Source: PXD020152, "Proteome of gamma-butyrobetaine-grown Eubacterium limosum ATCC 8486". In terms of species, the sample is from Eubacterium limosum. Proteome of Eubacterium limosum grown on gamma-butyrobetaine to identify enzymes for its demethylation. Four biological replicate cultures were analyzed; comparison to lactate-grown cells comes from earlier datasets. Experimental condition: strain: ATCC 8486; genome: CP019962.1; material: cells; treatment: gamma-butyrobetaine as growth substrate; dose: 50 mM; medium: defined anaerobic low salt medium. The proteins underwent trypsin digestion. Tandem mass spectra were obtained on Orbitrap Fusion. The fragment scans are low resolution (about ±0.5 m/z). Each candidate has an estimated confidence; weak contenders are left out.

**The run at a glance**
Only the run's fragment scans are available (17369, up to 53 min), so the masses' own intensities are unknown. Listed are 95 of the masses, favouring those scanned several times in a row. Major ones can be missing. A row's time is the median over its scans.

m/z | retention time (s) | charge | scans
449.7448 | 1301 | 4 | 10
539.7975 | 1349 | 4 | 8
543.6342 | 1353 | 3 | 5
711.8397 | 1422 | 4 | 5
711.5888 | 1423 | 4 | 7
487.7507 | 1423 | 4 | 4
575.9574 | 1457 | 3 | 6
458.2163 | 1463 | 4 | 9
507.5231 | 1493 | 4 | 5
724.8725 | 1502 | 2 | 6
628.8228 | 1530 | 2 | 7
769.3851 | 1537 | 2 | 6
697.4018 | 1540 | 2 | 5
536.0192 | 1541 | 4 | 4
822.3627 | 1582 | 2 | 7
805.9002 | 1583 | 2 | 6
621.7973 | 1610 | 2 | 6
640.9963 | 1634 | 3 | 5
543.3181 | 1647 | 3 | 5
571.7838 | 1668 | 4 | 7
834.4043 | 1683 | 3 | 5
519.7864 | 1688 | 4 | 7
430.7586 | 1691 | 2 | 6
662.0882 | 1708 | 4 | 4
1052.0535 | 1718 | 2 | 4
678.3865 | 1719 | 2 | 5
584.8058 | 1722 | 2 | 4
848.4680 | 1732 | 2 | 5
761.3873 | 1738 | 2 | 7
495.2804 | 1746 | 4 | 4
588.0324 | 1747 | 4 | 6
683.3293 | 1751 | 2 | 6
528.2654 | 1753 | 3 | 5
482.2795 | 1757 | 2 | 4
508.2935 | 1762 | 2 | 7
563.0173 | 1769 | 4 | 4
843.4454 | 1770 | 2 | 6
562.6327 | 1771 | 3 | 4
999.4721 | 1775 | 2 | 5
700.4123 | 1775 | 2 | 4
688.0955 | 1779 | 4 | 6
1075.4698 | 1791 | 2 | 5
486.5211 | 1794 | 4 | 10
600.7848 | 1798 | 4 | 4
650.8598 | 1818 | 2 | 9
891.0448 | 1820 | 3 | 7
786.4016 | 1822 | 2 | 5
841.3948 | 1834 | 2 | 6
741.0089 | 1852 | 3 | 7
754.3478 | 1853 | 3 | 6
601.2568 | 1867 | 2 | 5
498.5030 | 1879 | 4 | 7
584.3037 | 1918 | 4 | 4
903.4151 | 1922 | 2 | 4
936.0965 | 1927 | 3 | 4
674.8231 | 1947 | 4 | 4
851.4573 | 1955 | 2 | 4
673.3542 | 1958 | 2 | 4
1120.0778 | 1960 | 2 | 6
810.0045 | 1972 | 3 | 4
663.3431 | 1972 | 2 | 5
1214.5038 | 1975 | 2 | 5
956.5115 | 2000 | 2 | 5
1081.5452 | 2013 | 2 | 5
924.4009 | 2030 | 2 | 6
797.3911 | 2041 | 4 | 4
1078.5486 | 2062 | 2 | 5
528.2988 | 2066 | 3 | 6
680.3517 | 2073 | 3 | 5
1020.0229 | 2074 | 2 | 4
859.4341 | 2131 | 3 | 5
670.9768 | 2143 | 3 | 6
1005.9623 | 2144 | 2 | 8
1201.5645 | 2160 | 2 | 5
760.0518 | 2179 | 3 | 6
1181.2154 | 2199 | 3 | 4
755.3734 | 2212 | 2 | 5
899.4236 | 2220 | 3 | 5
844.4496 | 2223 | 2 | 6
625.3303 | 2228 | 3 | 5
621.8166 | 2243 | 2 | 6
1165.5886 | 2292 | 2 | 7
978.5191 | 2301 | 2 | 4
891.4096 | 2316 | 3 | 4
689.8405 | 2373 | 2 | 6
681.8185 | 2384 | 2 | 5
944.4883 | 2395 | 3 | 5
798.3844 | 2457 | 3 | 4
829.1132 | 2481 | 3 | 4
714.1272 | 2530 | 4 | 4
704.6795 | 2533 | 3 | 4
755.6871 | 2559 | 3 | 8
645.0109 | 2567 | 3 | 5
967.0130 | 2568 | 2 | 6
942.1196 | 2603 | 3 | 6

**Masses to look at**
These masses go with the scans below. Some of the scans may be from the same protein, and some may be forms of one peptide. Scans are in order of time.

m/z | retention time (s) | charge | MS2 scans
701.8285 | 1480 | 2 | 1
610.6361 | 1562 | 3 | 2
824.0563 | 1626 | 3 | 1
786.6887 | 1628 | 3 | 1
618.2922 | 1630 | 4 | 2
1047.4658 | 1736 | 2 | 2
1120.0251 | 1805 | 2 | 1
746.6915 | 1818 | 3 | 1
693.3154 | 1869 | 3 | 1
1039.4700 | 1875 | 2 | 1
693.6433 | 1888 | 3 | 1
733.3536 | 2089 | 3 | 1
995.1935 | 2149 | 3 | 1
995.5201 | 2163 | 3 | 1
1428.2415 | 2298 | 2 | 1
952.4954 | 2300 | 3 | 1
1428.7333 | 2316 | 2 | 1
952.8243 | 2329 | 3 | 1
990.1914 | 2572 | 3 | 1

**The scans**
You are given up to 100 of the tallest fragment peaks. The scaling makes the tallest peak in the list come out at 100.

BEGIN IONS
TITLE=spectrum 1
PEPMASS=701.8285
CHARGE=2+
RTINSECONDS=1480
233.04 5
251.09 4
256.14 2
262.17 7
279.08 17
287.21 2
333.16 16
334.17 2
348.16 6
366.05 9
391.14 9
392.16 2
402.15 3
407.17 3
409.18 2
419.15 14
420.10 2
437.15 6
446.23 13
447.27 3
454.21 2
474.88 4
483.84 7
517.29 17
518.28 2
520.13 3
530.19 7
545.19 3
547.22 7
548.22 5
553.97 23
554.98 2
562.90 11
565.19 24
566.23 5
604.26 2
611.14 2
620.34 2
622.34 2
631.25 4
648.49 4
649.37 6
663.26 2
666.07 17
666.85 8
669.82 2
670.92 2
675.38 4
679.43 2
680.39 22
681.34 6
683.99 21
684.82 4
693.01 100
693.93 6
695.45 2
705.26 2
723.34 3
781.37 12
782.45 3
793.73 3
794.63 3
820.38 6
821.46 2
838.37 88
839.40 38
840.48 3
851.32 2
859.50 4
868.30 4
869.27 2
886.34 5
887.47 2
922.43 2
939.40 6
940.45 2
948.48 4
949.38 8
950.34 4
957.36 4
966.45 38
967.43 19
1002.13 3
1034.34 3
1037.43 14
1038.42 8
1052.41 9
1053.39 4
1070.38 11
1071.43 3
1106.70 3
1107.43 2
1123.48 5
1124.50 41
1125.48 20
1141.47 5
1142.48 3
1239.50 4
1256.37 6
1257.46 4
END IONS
Sequence: YDSAQGTYALADK
Confidence in the match: very strong, 99%
Next best: n/a
Source protein: Glyceraldehyde-3-phosphate dehydrogenase (gap, A0AAC9QQJ1)
Interpreted peaks: precursor-H2O^2 (693.01), y8 (838.37), y11 (1124.50), y8 isotope (839.40), y9 (966.45), b5 (565.19), y11-H2O^2 (553.97), y6 (680.39), y11 isotope (1125.48), y9 isotope (967.43), y5 (517.29), b2 (279.08), y3 (333.16), b4-H2O (419.15), y10 (1037.43), y4 (446.23), y7 (781.37), y11^2 (562.90), b10 (1070.38), b3 (366.05), b10-H2O (1052.41), y7^2 (391.14), y10 isotope (1038.42), y9-NH3 (949.38), b5-H2O (547.22), y2 (262.17), y8-H2O (820.38), y6 isotope (681.34), b9-H2O (939.40), b3-H2O (348.16), b4 (437.15), b11 (1141.47), b5 isotope (566.23), b11-H2O (1123.48), b8 (886.34), y9-NH3 isotope (950.34), b9 (957.36), a2 (251.09), b8-H2O (868.30), y9-H2O (948.48), b10 isotope (1071.43), b11 isotope (1142.48), y7 isotope (782.45), y4 isotope (447.27), b7 (723.34), b6 (622.34), y5 isotope (518.28), b4-H2O isotope (420.10), b8 isotope (887.47), b7-H2O (705.26), b9-H2O isotope (940.45)

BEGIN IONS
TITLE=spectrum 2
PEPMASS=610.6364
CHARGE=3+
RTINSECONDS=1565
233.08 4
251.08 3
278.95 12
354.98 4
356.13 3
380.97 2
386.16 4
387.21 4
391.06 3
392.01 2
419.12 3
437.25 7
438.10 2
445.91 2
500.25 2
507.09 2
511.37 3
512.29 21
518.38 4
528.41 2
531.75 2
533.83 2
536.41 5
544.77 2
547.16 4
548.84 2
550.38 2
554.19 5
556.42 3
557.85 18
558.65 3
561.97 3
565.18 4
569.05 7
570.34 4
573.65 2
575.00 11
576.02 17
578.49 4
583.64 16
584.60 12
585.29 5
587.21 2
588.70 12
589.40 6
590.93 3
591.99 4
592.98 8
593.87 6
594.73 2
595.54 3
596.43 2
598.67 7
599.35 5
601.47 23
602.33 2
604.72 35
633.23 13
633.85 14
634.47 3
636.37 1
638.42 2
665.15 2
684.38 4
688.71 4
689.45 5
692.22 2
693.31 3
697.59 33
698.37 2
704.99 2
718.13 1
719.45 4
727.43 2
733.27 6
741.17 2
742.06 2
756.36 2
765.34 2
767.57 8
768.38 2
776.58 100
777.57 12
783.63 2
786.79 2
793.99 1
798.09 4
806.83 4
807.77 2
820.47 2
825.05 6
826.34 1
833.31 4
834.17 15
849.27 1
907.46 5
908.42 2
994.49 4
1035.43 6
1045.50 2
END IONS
Compared with scan 1, this peptide measures about 427.24 Da heavier. Recurring here: scan 1's b2 and b5. Moved by the same mass, divided by the ion's charge: scan 1's y2 to 689.45 (y6 here), y11^2 to 776.58 (y15^2 here).
Sequence: YDSAQGTYALADKVEAK
Confidence in the match: very strong, 99%
Next best: n/a
Source protein: Glyceraldehyde-3-phosphate dehydrogenase (gap, A0AAC9QQJ1)
Interpreted peaks: y15^2 (776.58), y13^2 (697.59), y16^2 (834.17), y12^2 (633.23), b2 (278.95), y15-H2O^2 (767.57), y6 (689.45), b5 (565.18), a2 (251.08), b4-H2O (419.12)

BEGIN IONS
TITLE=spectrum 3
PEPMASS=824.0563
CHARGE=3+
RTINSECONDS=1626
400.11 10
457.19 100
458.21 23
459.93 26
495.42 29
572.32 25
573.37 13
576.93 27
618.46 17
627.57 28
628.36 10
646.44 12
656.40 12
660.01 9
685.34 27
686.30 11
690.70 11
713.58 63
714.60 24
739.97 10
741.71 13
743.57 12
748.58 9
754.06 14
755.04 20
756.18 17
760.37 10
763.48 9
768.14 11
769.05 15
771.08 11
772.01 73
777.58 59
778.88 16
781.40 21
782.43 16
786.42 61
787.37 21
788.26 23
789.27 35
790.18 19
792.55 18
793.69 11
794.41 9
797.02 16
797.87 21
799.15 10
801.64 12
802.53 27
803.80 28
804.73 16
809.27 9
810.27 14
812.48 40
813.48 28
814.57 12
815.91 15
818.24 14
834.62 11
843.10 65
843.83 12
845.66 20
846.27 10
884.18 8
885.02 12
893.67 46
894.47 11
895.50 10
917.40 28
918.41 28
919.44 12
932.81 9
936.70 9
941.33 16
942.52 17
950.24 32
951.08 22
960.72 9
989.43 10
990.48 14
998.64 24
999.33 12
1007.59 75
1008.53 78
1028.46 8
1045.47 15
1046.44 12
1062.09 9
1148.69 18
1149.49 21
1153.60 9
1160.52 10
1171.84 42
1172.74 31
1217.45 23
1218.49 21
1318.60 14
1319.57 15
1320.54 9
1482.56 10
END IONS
Sequence: KGYMTTVHAYTGDQMTLDGPQR
Confidence in the match: very strong, 99%
Next best: n/a
Source protein: Glyceraldehyde-3-phosphate dehydrogenase (gap, A0AAC9QQJ1)
Interpreted peaks: y4 (457.19), b18^2 (1007.59), b15^2 (843.10), b13^2 (713.58), y7 (786.42), b14^2 (777.58), b16^2 (893.67), y21^2 (1171.84), b17^2 (950.24), b9^2 (495.42), y8 (917.40), b10^2 (576.93), y6 (685.34), b8^2 (459.93), y5 (572.32), y11 (1217.45), y4 isotope (458.21), y11 isotope (1218.49), y7 isotope (787.37), b7 (781.40), y15^2 (845.66), b21^2 (1148.69), y9 (1045.47), y12 (1318.60), precursor-H2O^3 (818.24), y9 isotope (1046.44), y6 isotope (686.30), b9 (989.43), y3 (400.11), y10 (1160.52), y12^2 (660.01), y9-NH3 (1028.46)

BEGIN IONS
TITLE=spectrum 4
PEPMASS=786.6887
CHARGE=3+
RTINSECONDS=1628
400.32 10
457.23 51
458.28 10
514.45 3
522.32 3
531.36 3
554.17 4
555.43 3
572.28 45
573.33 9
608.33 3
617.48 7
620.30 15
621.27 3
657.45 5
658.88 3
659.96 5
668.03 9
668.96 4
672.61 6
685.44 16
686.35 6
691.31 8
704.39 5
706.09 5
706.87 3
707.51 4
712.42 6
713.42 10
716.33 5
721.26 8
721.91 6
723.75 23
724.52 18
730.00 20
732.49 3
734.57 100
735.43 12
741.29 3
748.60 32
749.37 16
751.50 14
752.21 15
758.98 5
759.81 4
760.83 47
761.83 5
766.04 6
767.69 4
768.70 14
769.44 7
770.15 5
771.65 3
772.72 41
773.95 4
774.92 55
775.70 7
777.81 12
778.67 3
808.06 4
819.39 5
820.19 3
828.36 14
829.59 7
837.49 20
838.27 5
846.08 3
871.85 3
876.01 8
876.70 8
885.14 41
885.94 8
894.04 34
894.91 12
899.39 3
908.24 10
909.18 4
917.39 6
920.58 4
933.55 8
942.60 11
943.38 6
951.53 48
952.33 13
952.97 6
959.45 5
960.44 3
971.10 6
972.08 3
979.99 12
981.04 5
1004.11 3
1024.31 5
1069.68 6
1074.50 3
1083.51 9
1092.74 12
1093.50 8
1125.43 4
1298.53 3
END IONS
Compared with scan 3, this peptide measures about 112.10 Da lighter. Shared peaks include that scan's y3, y4, y5 and y6. Moved by the same mass, divided by the ion's charge: that scan's b16^2 to 837.49 (b15^2 here), b17^2 to 894.04 (b16^2 here), b18^2 to 951.53 (b17^2 here), b21^2 to 1092.74 (b20^2 here), y9 to 933.55 (y8 here).
Sequence: GYMTTVHAYTGDQM[+15.9949]TLDGPQR
Confidence in the match: strong, 95%
Next best: n/a
Source protein: Glyceraldehyde-3-phosphate dehydrogenase (gap, A0AAC9QQJ1)
Interpreted peaks: y4 (457.23), b17^2 (951.53), y5 (572.28), b16-H2O^2 (885.14), b16^2 (894.04), b15^2 (837.49), y6 (685.44), b15-H2O^2 (828.36), b14-H2O^2 (777.81), b20^2 (1092.74), b18^2 (979.99), b17-H2O^2 (942.60), y3 (400.32), b13^2 or y19^3 (713.42), y4 isotope (458.28), y12^2 (668.03), b20-H2O^2 (1083.51), y5 isotope (573.33), y8 (933.55), y11^2 (617.48), y19^2 (1069.68), y6 isotope (686.35), b9 (1024.31), b10 (1125.43), y18^2 (1004.11)

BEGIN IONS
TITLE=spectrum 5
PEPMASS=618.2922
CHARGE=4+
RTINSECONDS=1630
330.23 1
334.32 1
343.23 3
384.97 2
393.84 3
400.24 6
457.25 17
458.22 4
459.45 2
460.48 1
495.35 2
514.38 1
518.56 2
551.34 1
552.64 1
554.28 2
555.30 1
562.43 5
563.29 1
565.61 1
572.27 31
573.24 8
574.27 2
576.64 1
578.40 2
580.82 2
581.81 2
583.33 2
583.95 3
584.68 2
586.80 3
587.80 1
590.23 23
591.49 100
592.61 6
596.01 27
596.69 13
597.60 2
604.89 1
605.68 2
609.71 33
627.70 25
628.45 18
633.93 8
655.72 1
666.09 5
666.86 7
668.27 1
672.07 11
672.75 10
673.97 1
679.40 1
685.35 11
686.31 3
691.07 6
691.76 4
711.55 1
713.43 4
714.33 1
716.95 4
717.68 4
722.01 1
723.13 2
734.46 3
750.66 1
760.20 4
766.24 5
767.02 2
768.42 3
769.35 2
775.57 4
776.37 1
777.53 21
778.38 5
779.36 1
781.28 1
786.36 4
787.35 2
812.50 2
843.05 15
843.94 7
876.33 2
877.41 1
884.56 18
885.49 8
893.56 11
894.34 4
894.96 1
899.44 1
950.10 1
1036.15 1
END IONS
Same neutral mass as scan 3, in a different charge state and at about the same time. Shared peaks include scan 3's b14^2, b15^2, b16^2, y3, y4, y5, y6 and y7.
Sequence: KGYMTTVHAYTGDQMTLDGPQR
Confidence in the match: very strong, 99%
Next best: n/a
Source protein: Glyceraldehyde-3-phosphate dehydrogenase (gap, A0AAC9QQJ1)
Interpreted peaks: y11^2 (609.71), y5 (572.27), b16^3 (596.01), b11^2 or b17-H2O^3 (627.70), b14^2 (777.53), b16-H2O^2 (884.56), y4 (457.25), b15^2 (843.05), b16^2 (893.56), b18^3 (672.07), y6 (685.35), y5 isotope (573.24), y3 (400.24), y7 (786.36), y4 isotope (458.22), b13^2 (713.43), y6 isotope (686.31), y7 isotope (787.35)

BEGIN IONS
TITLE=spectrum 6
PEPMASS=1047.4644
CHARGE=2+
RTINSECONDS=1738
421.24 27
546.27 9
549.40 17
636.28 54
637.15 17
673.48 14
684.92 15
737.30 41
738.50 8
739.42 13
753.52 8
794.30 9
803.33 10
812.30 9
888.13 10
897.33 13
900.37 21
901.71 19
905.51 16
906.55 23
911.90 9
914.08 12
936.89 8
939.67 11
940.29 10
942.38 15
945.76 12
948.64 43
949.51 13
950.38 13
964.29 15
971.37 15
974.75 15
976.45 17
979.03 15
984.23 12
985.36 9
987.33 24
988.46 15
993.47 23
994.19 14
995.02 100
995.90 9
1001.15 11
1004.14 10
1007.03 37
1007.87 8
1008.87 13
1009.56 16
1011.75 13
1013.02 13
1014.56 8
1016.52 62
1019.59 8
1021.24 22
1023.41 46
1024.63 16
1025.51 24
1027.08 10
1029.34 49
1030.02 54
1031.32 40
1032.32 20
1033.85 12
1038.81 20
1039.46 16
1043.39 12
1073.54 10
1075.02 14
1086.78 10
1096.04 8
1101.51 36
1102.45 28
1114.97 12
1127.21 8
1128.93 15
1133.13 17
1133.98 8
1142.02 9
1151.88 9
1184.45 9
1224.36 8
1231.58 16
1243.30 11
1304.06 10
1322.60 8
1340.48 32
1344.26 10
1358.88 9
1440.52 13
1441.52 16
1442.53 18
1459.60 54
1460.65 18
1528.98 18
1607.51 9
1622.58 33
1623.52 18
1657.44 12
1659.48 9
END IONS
Sequence: VVSWYDNENSYTSQM[+15.9949]VR
Confidence in the match: very strong, 99%
Next best: n/a
Source protein: Glyceraldehyde-3-phosphate dehydrogenase (gap, A0AAC9QQJ1)
Interpreted peaks: y12 (1459.60), y5 (636.28), y15^2 (948.64), y6 (737.30), y9 (1101.51), y13 (1622.58), b11-NH3 (1340.48), y9 isotope (1102.45), y3 (421.24), y8 (987.33), b8 (993.47), y7 (900.37), y12-NH3 (1442.53), y13 isotope (1623.52), y12 isotope (1460.65), y5 isotope (637.15), b12-NH3 or y12-H2O (1441.52), y8 isotope (988.46), b12-H2O (1440.52)

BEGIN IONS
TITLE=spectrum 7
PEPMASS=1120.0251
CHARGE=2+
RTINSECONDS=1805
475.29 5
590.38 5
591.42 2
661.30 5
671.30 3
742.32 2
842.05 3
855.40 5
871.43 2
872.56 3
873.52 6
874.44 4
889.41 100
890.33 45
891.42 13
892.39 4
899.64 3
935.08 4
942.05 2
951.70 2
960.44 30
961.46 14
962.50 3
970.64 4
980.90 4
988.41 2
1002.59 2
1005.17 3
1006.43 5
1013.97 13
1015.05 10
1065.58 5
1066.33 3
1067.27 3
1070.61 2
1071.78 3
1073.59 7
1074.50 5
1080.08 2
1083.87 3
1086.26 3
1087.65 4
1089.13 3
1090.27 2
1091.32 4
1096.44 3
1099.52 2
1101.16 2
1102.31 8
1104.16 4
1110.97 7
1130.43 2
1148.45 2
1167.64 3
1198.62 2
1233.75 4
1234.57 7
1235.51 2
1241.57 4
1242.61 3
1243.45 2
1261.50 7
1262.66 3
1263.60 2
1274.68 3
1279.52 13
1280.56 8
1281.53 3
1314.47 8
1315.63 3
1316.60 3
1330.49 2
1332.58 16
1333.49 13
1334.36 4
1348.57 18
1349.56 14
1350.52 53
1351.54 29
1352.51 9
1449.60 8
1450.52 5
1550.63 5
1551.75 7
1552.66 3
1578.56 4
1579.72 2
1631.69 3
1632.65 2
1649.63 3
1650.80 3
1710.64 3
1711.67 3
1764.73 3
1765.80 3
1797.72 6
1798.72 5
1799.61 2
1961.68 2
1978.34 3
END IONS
Sequence: VISAASC[+57.0215]TTN[+0.9840]C[+57.0215]LAPMADTLNK
Confidence in the match: strong, 95%
Next best: n/a
Source protein: Glyceraldehyde-3-phosphate dehydrogenase (gap, A0AAC9QQJ1)
Interpreted peaks: y8 (889.41), b13 (1350.52), y8 isotope (890.33), y9 (960.44), b13 isotope (1351.54), y12 (1348.57), b13-H2O (1332.58), y9 isotope (961.46), y12 isotope (1349.56), y19^2 (1013.97), b9 (891.42), b12 (1279.52), y13 (1449.60), b12 isotope (1280.56), precursor-H2O^2 (1110.97), y10 (1073.59), b12-H2O (1261.50), y16 (1797.72), y5 (590.38), y13 isotope (1450.52), y16 isotope (1798.72), y10 isotope (1074.50), b10 (1006.43), y4 (475.29), b9 isotope (892.39), b15 (1578.56), y15 isotope (1711.67), y15 (1710.64), b17 (1764.73), b7-H2O (671.30), b16 isotope (1650.80), b16-H2O (1631.69), b12-H2O isotope (1262.66), b16 (1649.63), b17 isotope (1765.80), b10-H2O (988.41), b11-H2O (1148.45), y12-H2O (1330.49), y5 isotope (591.42), b15 isotope (1579.72), y8-H2O (871.43)

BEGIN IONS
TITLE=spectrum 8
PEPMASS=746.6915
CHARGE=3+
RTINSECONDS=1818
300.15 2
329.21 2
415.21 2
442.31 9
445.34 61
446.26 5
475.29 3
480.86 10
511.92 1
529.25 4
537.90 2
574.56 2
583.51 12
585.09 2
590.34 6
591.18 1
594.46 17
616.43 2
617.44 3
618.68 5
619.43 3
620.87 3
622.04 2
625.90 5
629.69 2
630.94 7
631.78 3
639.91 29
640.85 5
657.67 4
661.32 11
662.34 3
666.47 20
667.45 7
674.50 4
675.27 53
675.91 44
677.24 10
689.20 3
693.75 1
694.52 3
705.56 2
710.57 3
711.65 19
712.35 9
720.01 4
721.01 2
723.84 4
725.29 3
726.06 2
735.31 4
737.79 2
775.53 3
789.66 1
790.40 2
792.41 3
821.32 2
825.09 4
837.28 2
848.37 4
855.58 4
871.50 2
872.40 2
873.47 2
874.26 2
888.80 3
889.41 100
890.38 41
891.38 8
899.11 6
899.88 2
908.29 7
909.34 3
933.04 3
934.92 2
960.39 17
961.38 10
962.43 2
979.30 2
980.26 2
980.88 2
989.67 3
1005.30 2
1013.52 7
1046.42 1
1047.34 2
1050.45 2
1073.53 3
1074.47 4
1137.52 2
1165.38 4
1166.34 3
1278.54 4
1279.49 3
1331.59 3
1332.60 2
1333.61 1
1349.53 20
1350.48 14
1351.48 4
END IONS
Against scan 7, this peptide measures about 0.98 Da lighter. Recurring here: that scan's y4, y5, y8, y9, y10 and y19^2.
Sequence: VISAASC[+57.0215]TTNC[+57.0215]LAPMADTLNK
Confidence in the match: very strong, 99%
Next best: n/a
Source protein: Glyceraldehyde-3-phosphate dehydrogenase (gap, A0AAC9QQJ1)
Interpreted peaks: y8 (889.41), y8^2 (445.34), b13^2 (675.27), y8 isotope (890.38), b12^2 (639.91), b13-H2O^2 (666.47), b13 (1349.53), y9 (960.39), b13 isotope (1350.48), b11^2 (583.51), y6 (661.32), y9^2 (480.86), y9 isotope (961.38), b5 (442.31), y19^2 (1013.52), y16^2 (899.11), y5 (590.34), b12 (1278.54), b11 (1165.38), y15^2 (855.58), b6 (529.25), b14^2 (723.84), y7 (792.41), b7 (689.20), y10 (1073.53), y4 (475.29), b12 isotope (1279.49), b11 isotope (1166.34), y6 isotope (662.34), y11^2 (617.44), b13-H2O (1331.59), b8 (790.40), y5 isotope (591.18)

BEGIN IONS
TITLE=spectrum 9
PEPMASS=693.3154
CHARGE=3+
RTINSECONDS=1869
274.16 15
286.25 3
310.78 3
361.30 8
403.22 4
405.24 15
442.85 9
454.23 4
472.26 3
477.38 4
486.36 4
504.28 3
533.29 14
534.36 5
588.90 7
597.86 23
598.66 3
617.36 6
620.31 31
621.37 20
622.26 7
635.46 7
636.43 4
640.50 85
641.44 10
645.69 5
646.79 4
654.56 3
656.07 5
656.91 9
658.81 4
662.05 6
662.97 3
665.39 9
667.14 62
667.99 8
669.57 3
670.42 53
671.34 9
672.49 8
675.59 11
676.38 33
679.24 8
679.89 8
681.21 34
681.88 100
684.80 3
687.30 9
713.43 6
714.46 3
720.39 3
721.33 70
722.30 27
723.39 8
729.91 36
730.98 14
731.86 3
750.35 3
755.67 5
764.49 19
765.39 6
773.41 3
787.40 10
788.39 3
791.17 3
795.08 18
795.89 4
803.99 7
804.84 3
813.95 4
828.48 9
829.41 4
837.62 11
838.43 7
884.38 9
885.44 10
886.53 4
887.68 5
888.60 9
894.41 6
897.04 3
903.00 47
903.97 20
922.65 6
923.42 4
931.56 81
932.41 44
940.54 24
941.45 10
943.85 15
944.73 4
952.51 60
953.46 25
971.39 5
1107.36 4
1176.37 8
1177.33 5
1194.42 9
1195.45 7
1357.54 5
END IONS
Against scan 6, the neutral mass is about 15.99 Da lighter. Moved by the same mass: scan 6's y3 to 405.24, y5 to 620.31, y6 to 721.33, y7 to 884.38, y8 to 971.39.
Sequence: VVSWYDNENSYTSQMVR
Confidence in the match: very strong, 99%
Next best: n/a
Source protein: Glyceraldehyde-3-phosphate dehydrogenase (gap, A0AAC9QQJ1)
Interpreted peaks: y15-H2O^2 (931.56), y6 (721.33), b16^2 (952.51), b11-H2O^2 (670.42), b15^2 (903.00), b12^2 (729.91), y5 (620.31), y15^2 (940.54), b10^2 (597.86), b13-H2O^2 (764.49), y3 (405.24), y2 (274.16), y4 (533.29), b14^2 (837.62), y7 (884.38), b10 (1194.42), y7^2 (442.85), b14-H2O^2 (828.48), precursor-H2O^3 (687.30), y13^2 (803.99), b10 isotope (1195.45), b5-H2O (617.36), y4 isotope (534.36), y8 (971.39), b11 (1357.54), y8^2 (486.36), b4-H2O (454.23), b9 (1107.36), b13^2 (773.41), b4 (472.26), b6 (750.35), y14^2 (897.04), b3 (286.25)

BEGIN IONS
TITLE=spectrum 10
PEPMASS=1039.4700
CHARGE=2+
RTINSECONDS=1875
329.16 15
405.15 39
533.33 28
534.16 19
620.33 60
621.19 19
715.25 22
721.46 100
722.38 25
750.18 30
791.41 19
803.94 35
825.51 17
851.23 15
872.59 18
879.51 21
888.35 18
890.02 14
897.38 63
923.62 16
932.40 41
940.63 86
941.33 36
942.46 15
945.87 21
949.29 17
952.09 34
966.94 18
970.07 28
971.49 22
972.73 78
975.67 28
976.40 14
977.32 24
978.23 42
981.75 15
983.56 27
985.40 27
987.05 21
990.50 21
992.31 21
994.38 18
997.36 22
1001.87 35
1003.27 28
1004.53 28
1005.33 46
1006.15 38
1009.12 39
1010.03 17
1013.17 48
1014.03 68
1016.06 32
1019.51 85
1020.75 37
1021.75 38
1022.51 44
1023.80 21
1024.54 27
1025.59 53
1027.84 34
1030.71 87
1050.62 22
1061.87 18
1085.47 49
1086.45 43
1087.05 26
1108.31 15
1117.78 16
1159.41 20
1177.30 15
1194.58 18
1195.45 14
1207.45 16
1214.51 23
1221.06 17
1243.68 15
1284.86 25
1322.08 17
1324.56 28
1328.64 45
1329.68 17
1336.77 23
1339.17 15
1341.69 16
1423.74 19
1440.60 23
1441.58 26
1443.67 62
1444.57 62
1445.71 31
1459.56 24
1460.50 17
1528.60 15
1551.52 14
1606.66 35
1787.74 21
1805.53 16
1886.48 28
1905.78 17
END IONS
Same neutral mass as scan 9, at another charge and at about the same time. Recurring here: that scan's y3, y4, y5, y6, y8, y13^2, y14^2 and y15^2.
Sequence: VVSWYDNENSYTSQMVR
Confidence in the match: very strong, 99%
Next best: n/a
Source protein: Glyceraldehyde-3-phosphate dehydrogenase (gap, A0AAC9QQJ1)
Interpreted peaks: y6 (721.46), precursor-H2O^2 (1030.71), y15^2 (940.63), y14^2 (897.38), y12 (1443.67), y12 isotope (1444.57), y5 (620.33), y9 (1085.47), y11 (1328.64), y9 isotope (1086.45), y3 (405.15), y13 (1606.66), y13^2 (803.94), y4 (533.33), b12-NH3 (1441.58), y10 (1214.51), b12-H2O (1440.60), y8 (971.49), b15-NH3 (1787.74), y5 isotope (621.19), b10 (1194.58), y11 isotope (1329.68), b13-NH3 (1528.60), b8-NH3 (976.40), b10 isotope (1195.45)

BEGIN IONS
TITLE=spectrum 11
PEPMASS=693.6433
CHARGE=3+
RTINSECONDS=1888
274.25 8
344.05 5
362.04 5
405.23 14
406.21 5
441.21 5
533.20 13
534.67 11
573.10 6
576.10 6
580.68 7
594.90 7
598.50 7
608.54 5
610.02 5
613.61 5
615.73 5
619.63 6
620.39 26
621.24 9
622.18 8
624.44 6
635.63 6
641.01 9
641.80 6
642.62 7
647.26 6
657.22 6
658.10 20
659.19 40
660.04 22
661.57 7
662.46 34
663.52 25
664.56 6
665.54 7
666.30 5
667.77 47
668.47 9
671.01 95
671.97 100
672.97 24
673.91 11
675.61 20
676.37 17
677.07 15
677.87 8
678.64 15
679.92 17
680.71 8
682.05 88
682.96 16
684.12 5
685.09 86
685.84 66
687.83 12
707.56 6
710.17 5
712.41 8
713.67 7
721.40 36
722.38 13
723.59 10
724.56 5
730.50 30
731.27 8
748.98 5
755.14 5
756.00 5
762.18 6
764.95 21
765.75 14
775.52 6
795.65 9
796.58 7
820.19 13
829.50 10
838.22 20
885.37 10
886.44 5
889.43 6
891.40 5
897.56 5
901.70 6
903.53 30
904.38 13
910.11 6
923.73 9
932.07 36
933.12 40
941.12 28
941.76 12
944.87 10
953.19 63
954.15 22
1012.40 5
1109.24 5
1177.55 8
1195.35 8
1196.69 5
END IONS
Compared with scan 10, this peptide measures about 0.98 Da heavier. Shared peaks include scan 10's y3, y4, y5, y6, y14^2 and y15^2.
Sequence: VVSWYDNEN[+0.9840]SYTSQMVR
Confidence in the match: moderate, 70%
Next best: VVSWYDN[+0.9840]ENSYTSQMVR (very weak, 25%)
The fragments leave the site open.
Source protein: Glyceraldehyde-3-phosphate dehydrogenase (gap, A0AAC9QQJ1)
Interpreted peaks under the best match: b11-H2O^2 (671.01), b16^2 (953.19), y6 (721.40), b15^2 (903.53), b12^2 (730.50), y15^2 (941.12), y5 (620.39), b13-H2O^2 (764.95), b14^2 (838.22), b11^2 (679.92), y3 (405.23), y4 (533.20), y6 isotope (722.38), precursor-H2O^3 (687.83), y5 isotope (621.24), y2 (274.25), b10 (1195.35), y14^2 (897.56), y3 isotope (406.21)

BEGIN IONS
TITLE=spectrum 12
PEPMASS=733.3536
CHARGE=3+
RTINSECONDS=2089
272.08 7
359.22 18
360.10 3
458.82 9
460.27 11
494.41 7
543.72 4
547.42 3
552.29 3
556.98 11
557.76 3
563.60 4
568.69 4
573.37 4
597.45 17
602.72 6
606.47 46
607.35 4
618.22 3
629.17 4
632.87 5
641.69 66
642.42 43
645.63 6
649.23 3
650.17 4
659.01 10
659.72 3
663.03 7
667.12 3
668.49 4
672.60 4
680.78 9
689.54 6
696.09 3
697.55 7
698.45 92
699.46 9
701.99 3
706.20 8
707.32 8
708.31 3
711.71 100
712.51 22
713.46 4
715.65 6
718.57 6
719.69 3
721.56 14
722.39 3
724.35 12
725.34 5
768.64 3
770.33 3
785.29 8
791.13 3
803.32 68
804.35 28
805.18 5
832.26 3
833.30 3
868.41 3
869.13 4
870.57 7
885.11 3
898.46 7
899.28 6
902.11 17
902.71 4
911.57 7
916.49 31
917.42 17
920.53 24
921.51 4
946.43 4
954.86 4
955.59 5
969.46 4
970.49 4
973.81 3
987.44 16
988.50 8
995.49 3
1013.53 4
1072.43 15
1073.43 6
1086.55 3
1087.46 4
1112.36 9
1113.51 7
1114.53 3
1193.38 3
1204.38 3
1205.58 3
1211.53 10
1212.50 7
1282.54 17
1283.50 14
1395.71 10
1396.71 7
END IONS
Sequence: QMFGAEGYEVVAIN[+0.9840]DLTSPR
Confidence in the match: strong, 85%
Next best: n/a
Source protein: Glyceraldehyde-3-phosphate dehydrogenase (gap, A0AAC9QQJ1)
Interpreted peaks: b13^2 (698.45), y7 (803.32), b12^2 (641.69), b11^2 (606.47), y8 (916.49), y7 isotope (804.35), b17^2 (920.53), y3 (359.22), b12 (1282.54), b11-H2O^2 (597.45), y8 isotope (917.42), y9 (987.44), b12 isotope (1283.50), b10^2 (556.98), y4 (460.27), b13 (1395.71), b11 (1211.53), b10 (1112.36), y8^2 (458.82), y9 isotope (988.50), b13 isotope (1396.71), y8-H2O (898.46), b10 isotope (1113.51), b11 isotope (1212.50), b9 (1013.53), y5 (573.37), y3 isotope (360.10), y10 (1086.55)

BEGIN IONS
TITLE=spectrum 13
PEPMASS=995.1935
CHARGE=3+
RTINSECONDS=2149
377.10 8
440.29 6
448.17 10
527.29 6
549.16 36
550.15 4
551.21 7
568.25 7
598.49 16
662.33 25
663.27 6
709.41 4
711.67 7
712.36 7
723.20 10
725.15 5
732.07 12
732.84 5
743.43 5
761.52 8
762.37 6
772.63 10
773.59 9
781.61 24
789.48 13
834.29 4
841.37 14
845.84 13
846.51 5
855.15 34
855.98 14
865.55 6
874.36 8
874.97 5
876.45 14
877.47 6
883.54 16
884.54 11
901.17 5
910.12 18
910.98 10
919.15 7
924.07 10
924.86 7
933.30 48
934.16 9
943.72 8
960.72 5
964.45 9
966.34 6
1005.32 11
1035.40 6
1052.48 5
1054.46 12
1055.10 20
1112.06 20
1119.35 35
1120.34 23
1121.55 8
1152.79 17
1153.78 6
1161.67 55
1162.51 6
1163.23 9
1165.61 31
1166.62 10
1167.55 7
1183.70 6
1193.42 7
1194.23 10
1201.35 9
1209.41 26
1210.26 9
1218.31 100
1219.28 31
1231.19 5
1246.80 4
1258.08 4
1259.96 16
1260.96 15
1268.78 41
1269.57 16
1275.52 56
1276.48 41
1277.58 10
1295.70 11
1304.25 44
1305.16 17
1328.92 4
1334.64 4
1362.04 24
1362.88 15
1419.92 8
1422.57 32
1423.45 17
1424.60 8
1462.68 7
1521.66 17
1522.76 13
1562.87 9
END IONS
Sequence: KVVISAPAGNDLPTVVFGVNEDVLTADDK
Confidence in the match: very strong, 99%
Next best: n/a
Source protein: Glyceraldehyde-3-phosphate dehydrogenase (gap, A0AAC9QQJ1)
Interpreted peaks: b24^2 (1218.31), y12 (1275.52), b23^2 (1161.67), b19^2 (933.30), b26^2 (1304.25), y12 isotope (1276.48), b25^2 (1268.78), y5 (549.16), y10 (1119.35), b17^2 (855.15), y13 (1422.57), b12 (1165.61), y6 (662.33), b16^2 (781.61), b27^2 (1362.04), y10 isotope (1120.34), b22^2 (1112.06), y17^2 (910.12), y13 isotope (1423.45), y14 (1521.66), b23-H2O^2 (1152.79), b18^2 (883.54), y8 (876.45), y14 isotope (1522.76), b21^2 (1054.46), b15^2 (732.07), y9 (1005.32), y4 (448.17), b12 isotope (1166.62), b19-H2O^2 (924.07), y3 (377.10), b15 (1462.68), y23^2 (1193.42), b5 (527.29), y8 isotope (877.47), y18^2 (966.34), y6 isotope (663.27), b4 (440.29), b11-NH3 (1035.40), b11 (1052.48), y5 isotope (550.15)

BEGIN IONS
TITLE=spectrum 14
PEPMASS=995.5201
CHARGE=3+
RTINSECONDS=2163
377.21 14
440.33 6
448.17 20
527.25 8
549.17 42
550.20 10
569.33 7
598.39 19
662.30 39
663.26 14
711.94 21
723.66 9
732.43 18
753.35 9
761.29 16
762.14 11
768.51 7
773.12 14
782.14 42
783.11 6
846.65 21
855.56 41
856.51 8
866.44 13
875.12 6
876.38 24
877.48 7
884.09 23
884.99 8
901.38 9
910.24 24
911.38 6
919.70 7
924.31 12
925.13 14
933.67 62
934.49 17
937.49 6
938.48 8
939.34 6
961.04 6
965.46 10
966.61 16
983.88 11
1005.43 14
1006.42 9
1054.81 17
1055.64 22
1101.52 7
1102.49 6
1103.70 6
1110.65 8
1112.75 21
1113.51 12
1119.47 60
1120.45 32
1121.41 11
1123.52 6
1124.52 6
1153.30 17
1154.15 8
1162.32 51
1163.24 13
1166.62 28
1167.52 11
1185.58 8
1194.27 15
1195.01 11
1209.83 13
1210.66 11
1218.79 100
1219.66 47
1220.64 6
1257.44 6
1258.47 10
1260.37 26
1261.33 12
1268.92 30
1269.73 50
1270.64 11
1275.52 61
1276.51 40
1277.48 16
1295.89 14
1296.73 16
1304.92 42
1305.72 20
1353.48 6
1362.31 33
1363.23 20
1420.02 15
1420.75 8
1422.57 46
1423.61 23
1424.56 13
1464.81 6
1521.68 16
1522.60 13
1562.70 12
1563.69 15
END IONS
Against scan 13, this peptide measures about 0.98 Da heavier. The peaks in common include scan 13's y8, y9, y10, y12, y13, y14, y17^2 and y18^2.
Sequence: KVVISAPAGN[+0.9840]DLPTVVFGVNEDVLTADDK
Confidence in the match: strong, 90%
Next best: n/a
Source protein: Glyceraldehyde-3-phosphate dehydrogenase (gap, A0AAC9QQJ1)
Interpreted peaks: b24^2 (1218.79), b19^2 (933.67), y12 (1275.52), y10 (1119.47), b23^2 (1162.32), y13 (1422.57), y5 (549.17), b16^2 (782.14), b26^2 (1304.92), b17^2 (855.56), y12 isotope (1276.51), y6 (662.30), b27^2 (1362.31), y10 isotope (1120.45), b25^2 (1268.92), b12 (1166.62), b25-H2O^2 (1260.37), y8 (876.38), y17^2 (910.24), y13 isotope (1423.61), b18^2 (884.09), y13^2 (711.94), b22^2 (1112.75), y4 (448.17), b6 (598.39), b15^2 (732.43), b23-H2O^2 (1153.30), y7 or y14^2 (761.29), y14 (1521.68), y18^2 (966.61), y23^2 (1194.27), b16 isotope (1563.69), y3 (377.21), y6 isotope (663.26), y9 (1005.43), b16-H2O^2 (773.12), b24-H2O^2 (1209.83), y14 isotope (1522.60), b16 (1562.70), b12 isotope (1167.52), y5 isotope (550.20), y9 isotope (1006.42), b5 or b11^2 (527.25), b10 (938.48), y8 isotope (877.48), b18-H2O^2 (875.12), b22-H2O^2 (1103.70), b4 (440.33)

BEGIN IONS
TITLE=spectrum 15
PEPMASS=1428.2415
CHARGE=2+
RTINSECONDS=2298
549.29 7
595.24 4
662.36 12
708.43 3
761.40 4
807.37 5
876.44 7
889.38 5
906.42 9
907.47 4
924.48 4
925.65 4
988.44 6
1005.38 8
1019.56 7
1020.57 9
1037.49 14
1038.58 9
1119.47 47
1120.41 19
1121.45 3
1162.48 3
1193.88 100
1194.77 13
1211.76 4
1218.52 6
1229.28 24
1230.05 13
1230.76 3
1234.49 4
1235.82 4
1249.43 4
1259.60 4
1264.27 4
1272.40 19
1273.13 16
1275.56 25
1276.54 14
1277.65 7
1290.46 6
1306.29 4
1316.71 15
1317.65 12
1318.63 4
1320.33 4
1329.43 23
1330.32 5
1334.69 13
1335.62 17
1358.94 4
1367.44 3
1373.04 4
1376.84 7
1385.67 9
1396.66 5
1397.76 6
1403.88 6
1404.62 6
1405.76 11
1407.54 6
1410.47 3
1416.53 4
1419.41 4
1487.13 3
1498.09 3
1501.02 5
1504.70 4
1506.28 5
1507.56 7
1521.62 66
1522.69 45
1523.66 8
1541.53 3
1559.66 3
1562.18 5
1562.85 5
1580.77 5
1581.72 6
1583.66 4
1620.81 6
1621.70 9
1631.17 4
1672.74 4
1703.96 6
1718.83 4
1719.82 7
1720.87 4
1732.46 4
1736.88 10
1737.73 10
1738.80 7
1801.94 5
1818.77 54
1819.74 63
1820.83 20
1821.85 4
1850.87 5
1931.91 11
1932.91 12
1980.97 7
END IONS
Relative to scan 13, the neutral mass is about 128.09 Da lighter. The peaks in common include scan 13's y6, y8, y9, y10, y12, y14 and y23^2. Moved by the same mass: that scan's b11 to 924.48 (b10 here), b12 to 1037.49 (b11 here), b15 to 1334.69 (b14 here).
Sequence: VVISAPAGNDLPTVVFGVNEDVLTADDK
Confidence in the match: very strong, 99%
Next best: n/a
Source protein: Glyceraldehyde-3-phosphate dehydrogenase (gap, A0AAC9QQJ1)
Interpreted peaks: y23^2 (1193.88), y14 (1521.62), y17 isotope (1819.74), y17 (1818.77), y10 (1119.47), y14 isotope (1522.69), y12 (1275.56), y24^2 (1229.28), y26^2 (1329.43), y10 isotope (1120.41), b14-H2O (1316.71), b11 (1037.49), y12 isotope (1276.54), b14 (1334.69), y6 (662.36), y18 isotope (1932.91), y18 (1931.91), a15 (1405.76), b18 isotope (1737.73), b18 (1736.88), b11-NH3 (1020.57), b10-H2O (906.42), b11 isotope (1038.58), y9 (1005.38), b18-NH3 (1719.82), y8 (876.44), b11-H2O (1019.56), b16 isotope (1581.72), y9-NH3 (988.44), y13-H2O (1404.62), b16 (1580.77), b19 (1850.87), b16-H2O (1562.85), b10 (924.48), y14-NH3 (1504.70), b18-NH3 isotope (1720.87), b18-H2O (1718.83)

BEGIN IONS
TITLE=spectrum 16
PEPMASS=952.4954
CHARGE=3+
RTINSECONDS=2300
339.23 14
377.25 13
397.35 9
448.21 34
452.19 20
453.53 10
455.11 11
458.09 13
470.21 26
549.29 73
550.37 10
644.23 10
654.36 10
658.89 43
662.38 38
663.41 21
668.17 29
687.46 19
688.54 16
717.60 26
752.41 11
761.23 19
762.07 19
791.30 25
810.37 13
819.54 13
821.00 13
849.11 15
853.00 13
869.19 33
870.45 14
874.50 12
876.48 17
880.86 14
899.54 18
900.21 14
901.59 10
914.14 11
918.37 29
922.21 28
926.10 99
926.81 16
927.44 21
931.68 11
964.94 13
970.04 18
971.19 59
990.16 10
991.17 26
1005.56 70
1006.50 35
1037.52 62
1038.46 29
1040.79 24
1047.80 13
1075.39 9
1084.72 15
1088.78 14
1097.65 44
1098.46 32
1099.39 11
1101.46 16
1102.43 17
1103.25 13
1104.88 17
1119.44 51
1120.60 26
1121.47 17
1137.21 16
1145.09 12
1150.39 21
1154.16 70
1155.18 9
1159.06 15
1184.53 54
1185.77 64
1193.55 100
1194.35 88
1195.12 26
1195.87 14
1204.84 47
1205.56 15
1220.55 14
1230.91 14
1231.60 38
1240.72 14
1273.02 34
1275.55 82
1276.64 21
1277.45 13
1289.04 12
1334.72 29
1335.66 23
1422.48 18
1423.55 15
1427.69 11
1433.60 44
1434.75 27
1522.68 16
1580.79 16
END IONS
The same neutral mass as scan 15, in a different charge state and at about the same time. Recurring here: that scan's b14, b16, y6, y8, y9, y10, y12 and y23^2.
Sequence: VVISAPAGNDLPTVVFGVNEDVLTADDK
Confidence in the match: very strong, 99%
Next best: n/a
Source protein: Glyceraldehyde-3-phosphate dehydrogenase (gap, A0AAC9QQJ1)
Interpreted peaks: y23^2 (1193.55), b19^2 (926.10), y12 (1275.55), y5 (549.29), b23^2 (1154.16), y9 (1005.56), b11 (1037.52), y10 (1119.44), b24^2 (1204.84), b15 (1433.60), b22^2 (1097.65), b14-H2O^2 (658.89), y6 (662.38), y9 isotope (1006.50), y25^2 (1273.02), y4 (448.21), b18^2 (869.19), b11 isotope (1038.46), b14 (1334.72), b14^2 (668.17), b15 isotope (1434.75), b5 (470.21), y10 isotope (1120.60), b15^2 (717.60), b16^2 or b9-H2O (791.30), b14 isotope (1335.66), y6 isotope (663.41), y12 isotope (1276.64), b5-H2O (452.19), y7 or y14^2 (761.23), y13 (1422.48), y10-NH3 (1102.43), y8 (876.48), b16 (1580.79), y13 isotope (1423.55), b22-H2O^2 (1088.78), b17^2 (819.54), y10-NH3 isotope (1103.25), y3 (377.25), y22^2 or b23-H2O^2 (1145.09), y5 isotope (550.37)

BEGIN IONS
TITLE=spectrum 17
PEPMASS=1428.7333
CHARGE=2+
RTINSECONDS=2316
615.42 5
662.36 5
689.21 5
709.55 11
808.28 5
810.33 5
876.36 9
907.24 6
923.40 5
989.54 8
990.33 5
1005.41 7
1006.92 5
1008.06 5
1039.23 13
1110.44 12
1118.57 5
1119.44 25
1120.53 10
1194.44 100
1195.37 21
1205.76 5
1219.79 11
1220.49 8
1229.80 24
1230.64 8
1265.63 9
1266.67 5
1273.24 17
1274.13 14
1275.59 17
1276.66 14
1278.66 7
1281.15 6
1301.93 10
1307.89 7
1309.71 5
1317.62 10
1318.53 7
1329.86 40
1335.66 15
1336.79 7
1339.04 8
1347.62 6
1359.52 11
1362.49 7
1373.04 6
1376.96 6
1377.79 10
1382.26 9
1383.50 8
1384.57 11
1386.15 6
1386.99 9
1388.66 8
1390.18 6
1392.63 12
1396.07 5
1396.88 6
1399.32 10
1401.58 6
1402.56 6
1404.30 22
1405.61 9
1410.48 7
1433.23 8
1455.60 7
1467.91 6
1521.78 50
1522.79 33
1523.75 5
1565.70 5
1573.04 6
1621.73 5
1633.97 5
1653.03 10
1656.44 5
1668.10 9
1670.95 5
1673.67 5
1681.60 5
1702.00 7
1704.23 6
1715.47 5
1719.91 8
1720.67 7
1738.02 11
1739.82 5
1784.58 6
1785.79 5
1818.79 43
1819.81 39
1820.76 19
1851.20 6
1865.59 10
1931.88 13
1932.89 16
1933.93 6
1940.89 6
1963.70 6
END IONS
Compared with scan 15, this peptide measures about 0.98 Da heavier. The peaks in common include scan 15's y8, y9, y10, y12, y14, y17, y18 and y26^2.
Sequence: VVISAPAGN[+0.9840]DLPTVVFGVNEDVLTADDK
Confidence in the match: strong, 90%
Next best: n/a
Source protein: Glyceraldehyde-3-phosphate dehydrogenase (gap, A0AAC9QQJ1)
Interpreted peaks: y23^2 (1194.44), y14 (1521.78), y17 (1818.79), y26^2 (1329.86), y17 isotope (1819.81), y14 isotope (1522.79), y10 (1119.44), y24^2 (1229.80), y12 (1275.59), y25^2 (1273.24), y18 isotope (1932.89), b14 (1335.66), y12 isotope (1276.66), y18 (1931.88), y21^2 (1110.44), b18 (1738.02), b14-H2O (1317.62), y10 isotope (1120.53), y13-NH3 (1405.61), y8 (876.36), b18-H2O (1719.91), y9 (1005.41), b14 isotope (1336.79), b9 (810.33), b12-NH3 (1118.57), b17-NH3 (1621.73), y6 (662.36)

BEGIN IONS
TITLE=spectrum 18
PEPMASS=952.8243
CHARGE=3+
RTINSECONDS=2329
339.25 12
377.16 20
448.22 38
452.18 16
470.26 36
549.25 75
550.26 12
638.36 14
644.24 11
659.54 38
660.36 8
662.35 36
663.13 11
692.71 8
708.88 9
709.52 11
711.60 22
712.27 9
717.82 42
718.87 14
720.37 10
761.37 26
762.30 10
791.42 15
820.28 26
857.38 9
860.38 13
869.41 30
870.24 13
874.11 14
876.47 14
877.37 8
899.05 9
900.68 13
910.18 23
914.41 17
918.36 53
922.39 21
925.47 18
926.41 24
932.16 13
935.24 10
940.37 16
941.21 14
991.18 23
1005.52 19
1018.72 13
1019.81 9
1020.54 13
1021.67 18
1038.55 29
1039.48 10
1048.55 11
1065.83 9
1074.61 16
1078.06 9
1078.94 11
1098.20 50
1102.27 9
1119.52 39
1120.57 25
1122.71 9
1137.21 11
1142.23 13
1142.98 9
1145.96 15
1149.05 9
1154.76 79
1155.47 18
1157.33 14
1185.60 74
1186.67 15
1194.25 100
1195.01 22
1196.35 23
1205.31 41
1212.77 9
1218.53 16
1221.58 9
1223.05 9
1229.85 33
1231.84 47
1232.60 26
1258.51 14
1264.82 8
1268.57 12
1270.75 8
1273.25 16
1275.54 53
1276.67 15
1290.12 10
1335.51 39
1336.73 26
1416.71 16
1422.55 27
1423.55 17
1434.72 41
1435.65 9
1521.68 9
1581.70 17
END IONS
Same neutral mass as scan 17, at another charge and at about the same time. Shared peaks include that scan's y8, y9, y10, y12, y14, y23^2, y24^2 and y25^2.
Sequence: VVISAPAGN[+0.9840]DLPTVVFGVNEDVLTADDK
Confidence in the match: strong, 85%
Next best: n/a
Source protein: Glyceraldehyde-3-phosphate dehydrogenase (gap, A0AAC9QQJ1)
Interpreted peaks: y23^2 (1194.25), b23^2 (1154.76), y5 (549.25), y12 (1275.54), b22^2 (1098.20), b25-H2O^2 (1231.84), b15^2 (717.82), b15 (1434.72), b24^2 (1205.31), y10 (1119.52), b14-H2O^2 (659.54), y4 (448.22), y6 (662.35), b5 (470.26), y24^2 (1229.85), b18^2 (869.41), b11 (1038.55), y13 (1422.55), y7 (761.37), y10 isotope (1120.57), b19^2 (926.41), y17^2 (910.18), b20^2 (991.18), y3 (377.16), y9 (1005.52), b10 (925.47), y13 isotope (1423.55), y25^2 (1273.25), y11 (1218.53), b15-H2O (1416.71), b16^2 (791.42), y12 isotope (1276.67), y8 (876.47), b7 (638.36), y12-NH3 (1258.51), b11-H2O (1020.54), y5 isotope (550.26), b21^2 (1048.55), b11 isotope (1039.48), y7 isotope (762.30), b15-H2O^2 (708.88), b15 isotope (1435.65), y14 (1521.68), y8 isotope (877.37)

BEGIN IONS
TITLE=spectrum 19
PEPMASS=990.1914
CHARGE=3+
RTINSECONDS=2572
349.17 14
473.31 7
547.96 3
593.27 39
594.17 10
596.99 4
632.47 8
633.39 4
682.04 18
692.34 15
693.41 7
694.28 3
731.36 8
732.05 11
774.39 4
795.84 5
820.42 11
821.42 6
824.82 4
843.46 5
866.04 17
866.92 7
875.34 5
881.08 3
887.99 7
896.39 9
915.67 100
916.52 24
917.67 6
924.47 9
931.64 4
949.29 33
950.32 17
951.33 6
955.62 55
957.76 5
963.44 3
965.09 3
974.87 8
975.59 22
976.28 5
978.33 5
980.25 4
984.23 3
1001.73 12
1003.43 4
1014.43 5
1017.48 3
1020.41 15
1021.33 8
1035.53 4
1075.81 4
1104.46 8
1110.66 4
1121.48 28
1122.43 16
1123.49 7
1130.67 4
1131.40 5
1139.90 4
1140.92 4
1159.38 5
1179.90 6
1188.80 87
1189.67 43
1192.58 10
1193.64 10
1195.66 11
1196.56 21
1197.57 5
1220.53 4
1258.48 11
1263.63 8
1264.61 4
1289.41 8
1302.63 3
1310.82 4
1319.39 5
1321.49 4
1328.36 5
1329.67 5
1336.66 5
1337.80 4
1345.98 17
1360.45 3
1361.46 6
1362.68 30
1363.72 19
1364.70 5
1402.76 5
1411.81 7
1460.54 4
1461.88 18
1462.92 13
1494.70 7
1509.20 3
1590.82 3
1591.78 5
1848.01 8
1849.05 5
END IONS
Sequence: VPVPTGSLTQLVAVVEGTVTAEQVN[+0.9840]EAMK
Confidence in the match: strong, 95%
Next best: n/a
Source protein: Glyceraldehyde-3-phosphate dehydrogenase (gap, A0AAC9QQJ1)
Interpreted peaks: b19-H2O^2 (915.67), b24^2 (1188.80), y5 (593.27), y8 (949.29), b14 (1362.68), y10 (1121.48), b14 isotope (1363.72), b15 (1461.88), b14^2 (682.04), b18-H2O^2 (866.04), y8 isotope (950.32), y10 isotope (1122.43), y6 (692.34), y9 (1020.41), y3 (349.17), b15 isotope (1462.92), b21-H2O^2 (1001.73), y7 (820.42), b12 (1192.58), y5 isotope (594.17), b19^2 (924.47), y10-NH3 (1104.46), y9 isotope (1021.33), b15^2 (731.36), b13^2 (632.47), b13 (1263.63), b19 (1848.01), y6 isotope (693.41), b28^2 (1411.81), y7 isotope (821.42), b19 isotope (1849.05), b28-H2O^2 (1402.76), b13 isotope (1264.61), y11 (1220.53), y9-NH3 (1003.43), b26^2 (1310.82), b16 (1590.82)

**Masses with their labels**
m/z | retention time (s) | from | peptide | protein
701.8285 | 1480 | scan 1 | YDSAQGTYALADK | gap
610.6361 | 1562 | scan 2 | YDSAQGTYALADKVEAK | gap
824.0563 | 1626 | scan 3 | KGYMTTVHAYTGDQMTLDGPQR | gap
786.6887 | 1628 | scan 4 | GYMTTVHAYTGDQM[+15.9949]TLDGPQR | gap
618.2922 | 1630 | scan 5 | KGYMTTVHAYTGDQMTLDGPQR | gap
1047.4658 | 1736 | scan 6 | VVSWYDNENSYTSQM[+15.9949]VR | gap
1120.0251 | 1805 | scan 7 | VISAASC[+57.0215]TTN[+0.9840]C[+57.0215]LAPMADTLNK | gap
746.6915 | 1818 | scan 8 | VISAASC[+57.0215]TTNC[+57.0215]LAPMADTLNK | gap
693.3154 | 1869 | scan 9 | VVSWYDNENSYTSQMVR | gap
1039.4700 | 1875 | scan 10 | VVSWYDNENSYTSQMVR | gap
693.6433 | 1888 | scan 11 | VVSWYDNEN[+0.9840]SYTSQMVR (site uncertain) | gap
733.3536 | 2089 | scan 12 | QMFGAEGYEVVAIN[+0.9840]DLTSPR | gap
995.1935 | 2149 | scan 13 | KVVISAPAGNDLPTVVFGVNEDVLTADDK | gap
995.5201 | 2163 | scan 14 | KVVISAPAGN[+0.9840]DLPTVVFGVNEDVLTADDK | gap
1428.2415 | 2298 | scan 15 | VVISAPAGNDLPTVVFGVNEDVLTADDK | gap
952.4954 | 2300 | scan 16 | VVISAPAGNDLPTVVFGVNEDVLTADDK | gap
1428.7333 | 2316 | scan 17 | VVISAPAGN[+0.9840]DLPTVVFGVNEDVLTADDK | gap
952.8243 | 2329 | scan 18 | VVISAPAGN[+0.9840]DLPTVVFGVNEDVLTADDK | gap
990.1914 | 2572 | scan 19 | VPVPTGSLTQLVAVVEGTVTAEQVN[+0.9840]EAMK | gap

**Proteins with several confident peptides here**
- Scans 1, 2, 3, 4, 5, 6, 7, 8, 9, 10, 11, 12, 13, 14, 15, 16, 17, 18 and 19: 10 peptides of Glyceraldehyde-3-phosphate dehydrogenase (gap, A0AAC9QQJ1). These scans cover residues 20-39, 47-63, 118-167, 173-194, 237-265 and 312-328 of its 337 residues.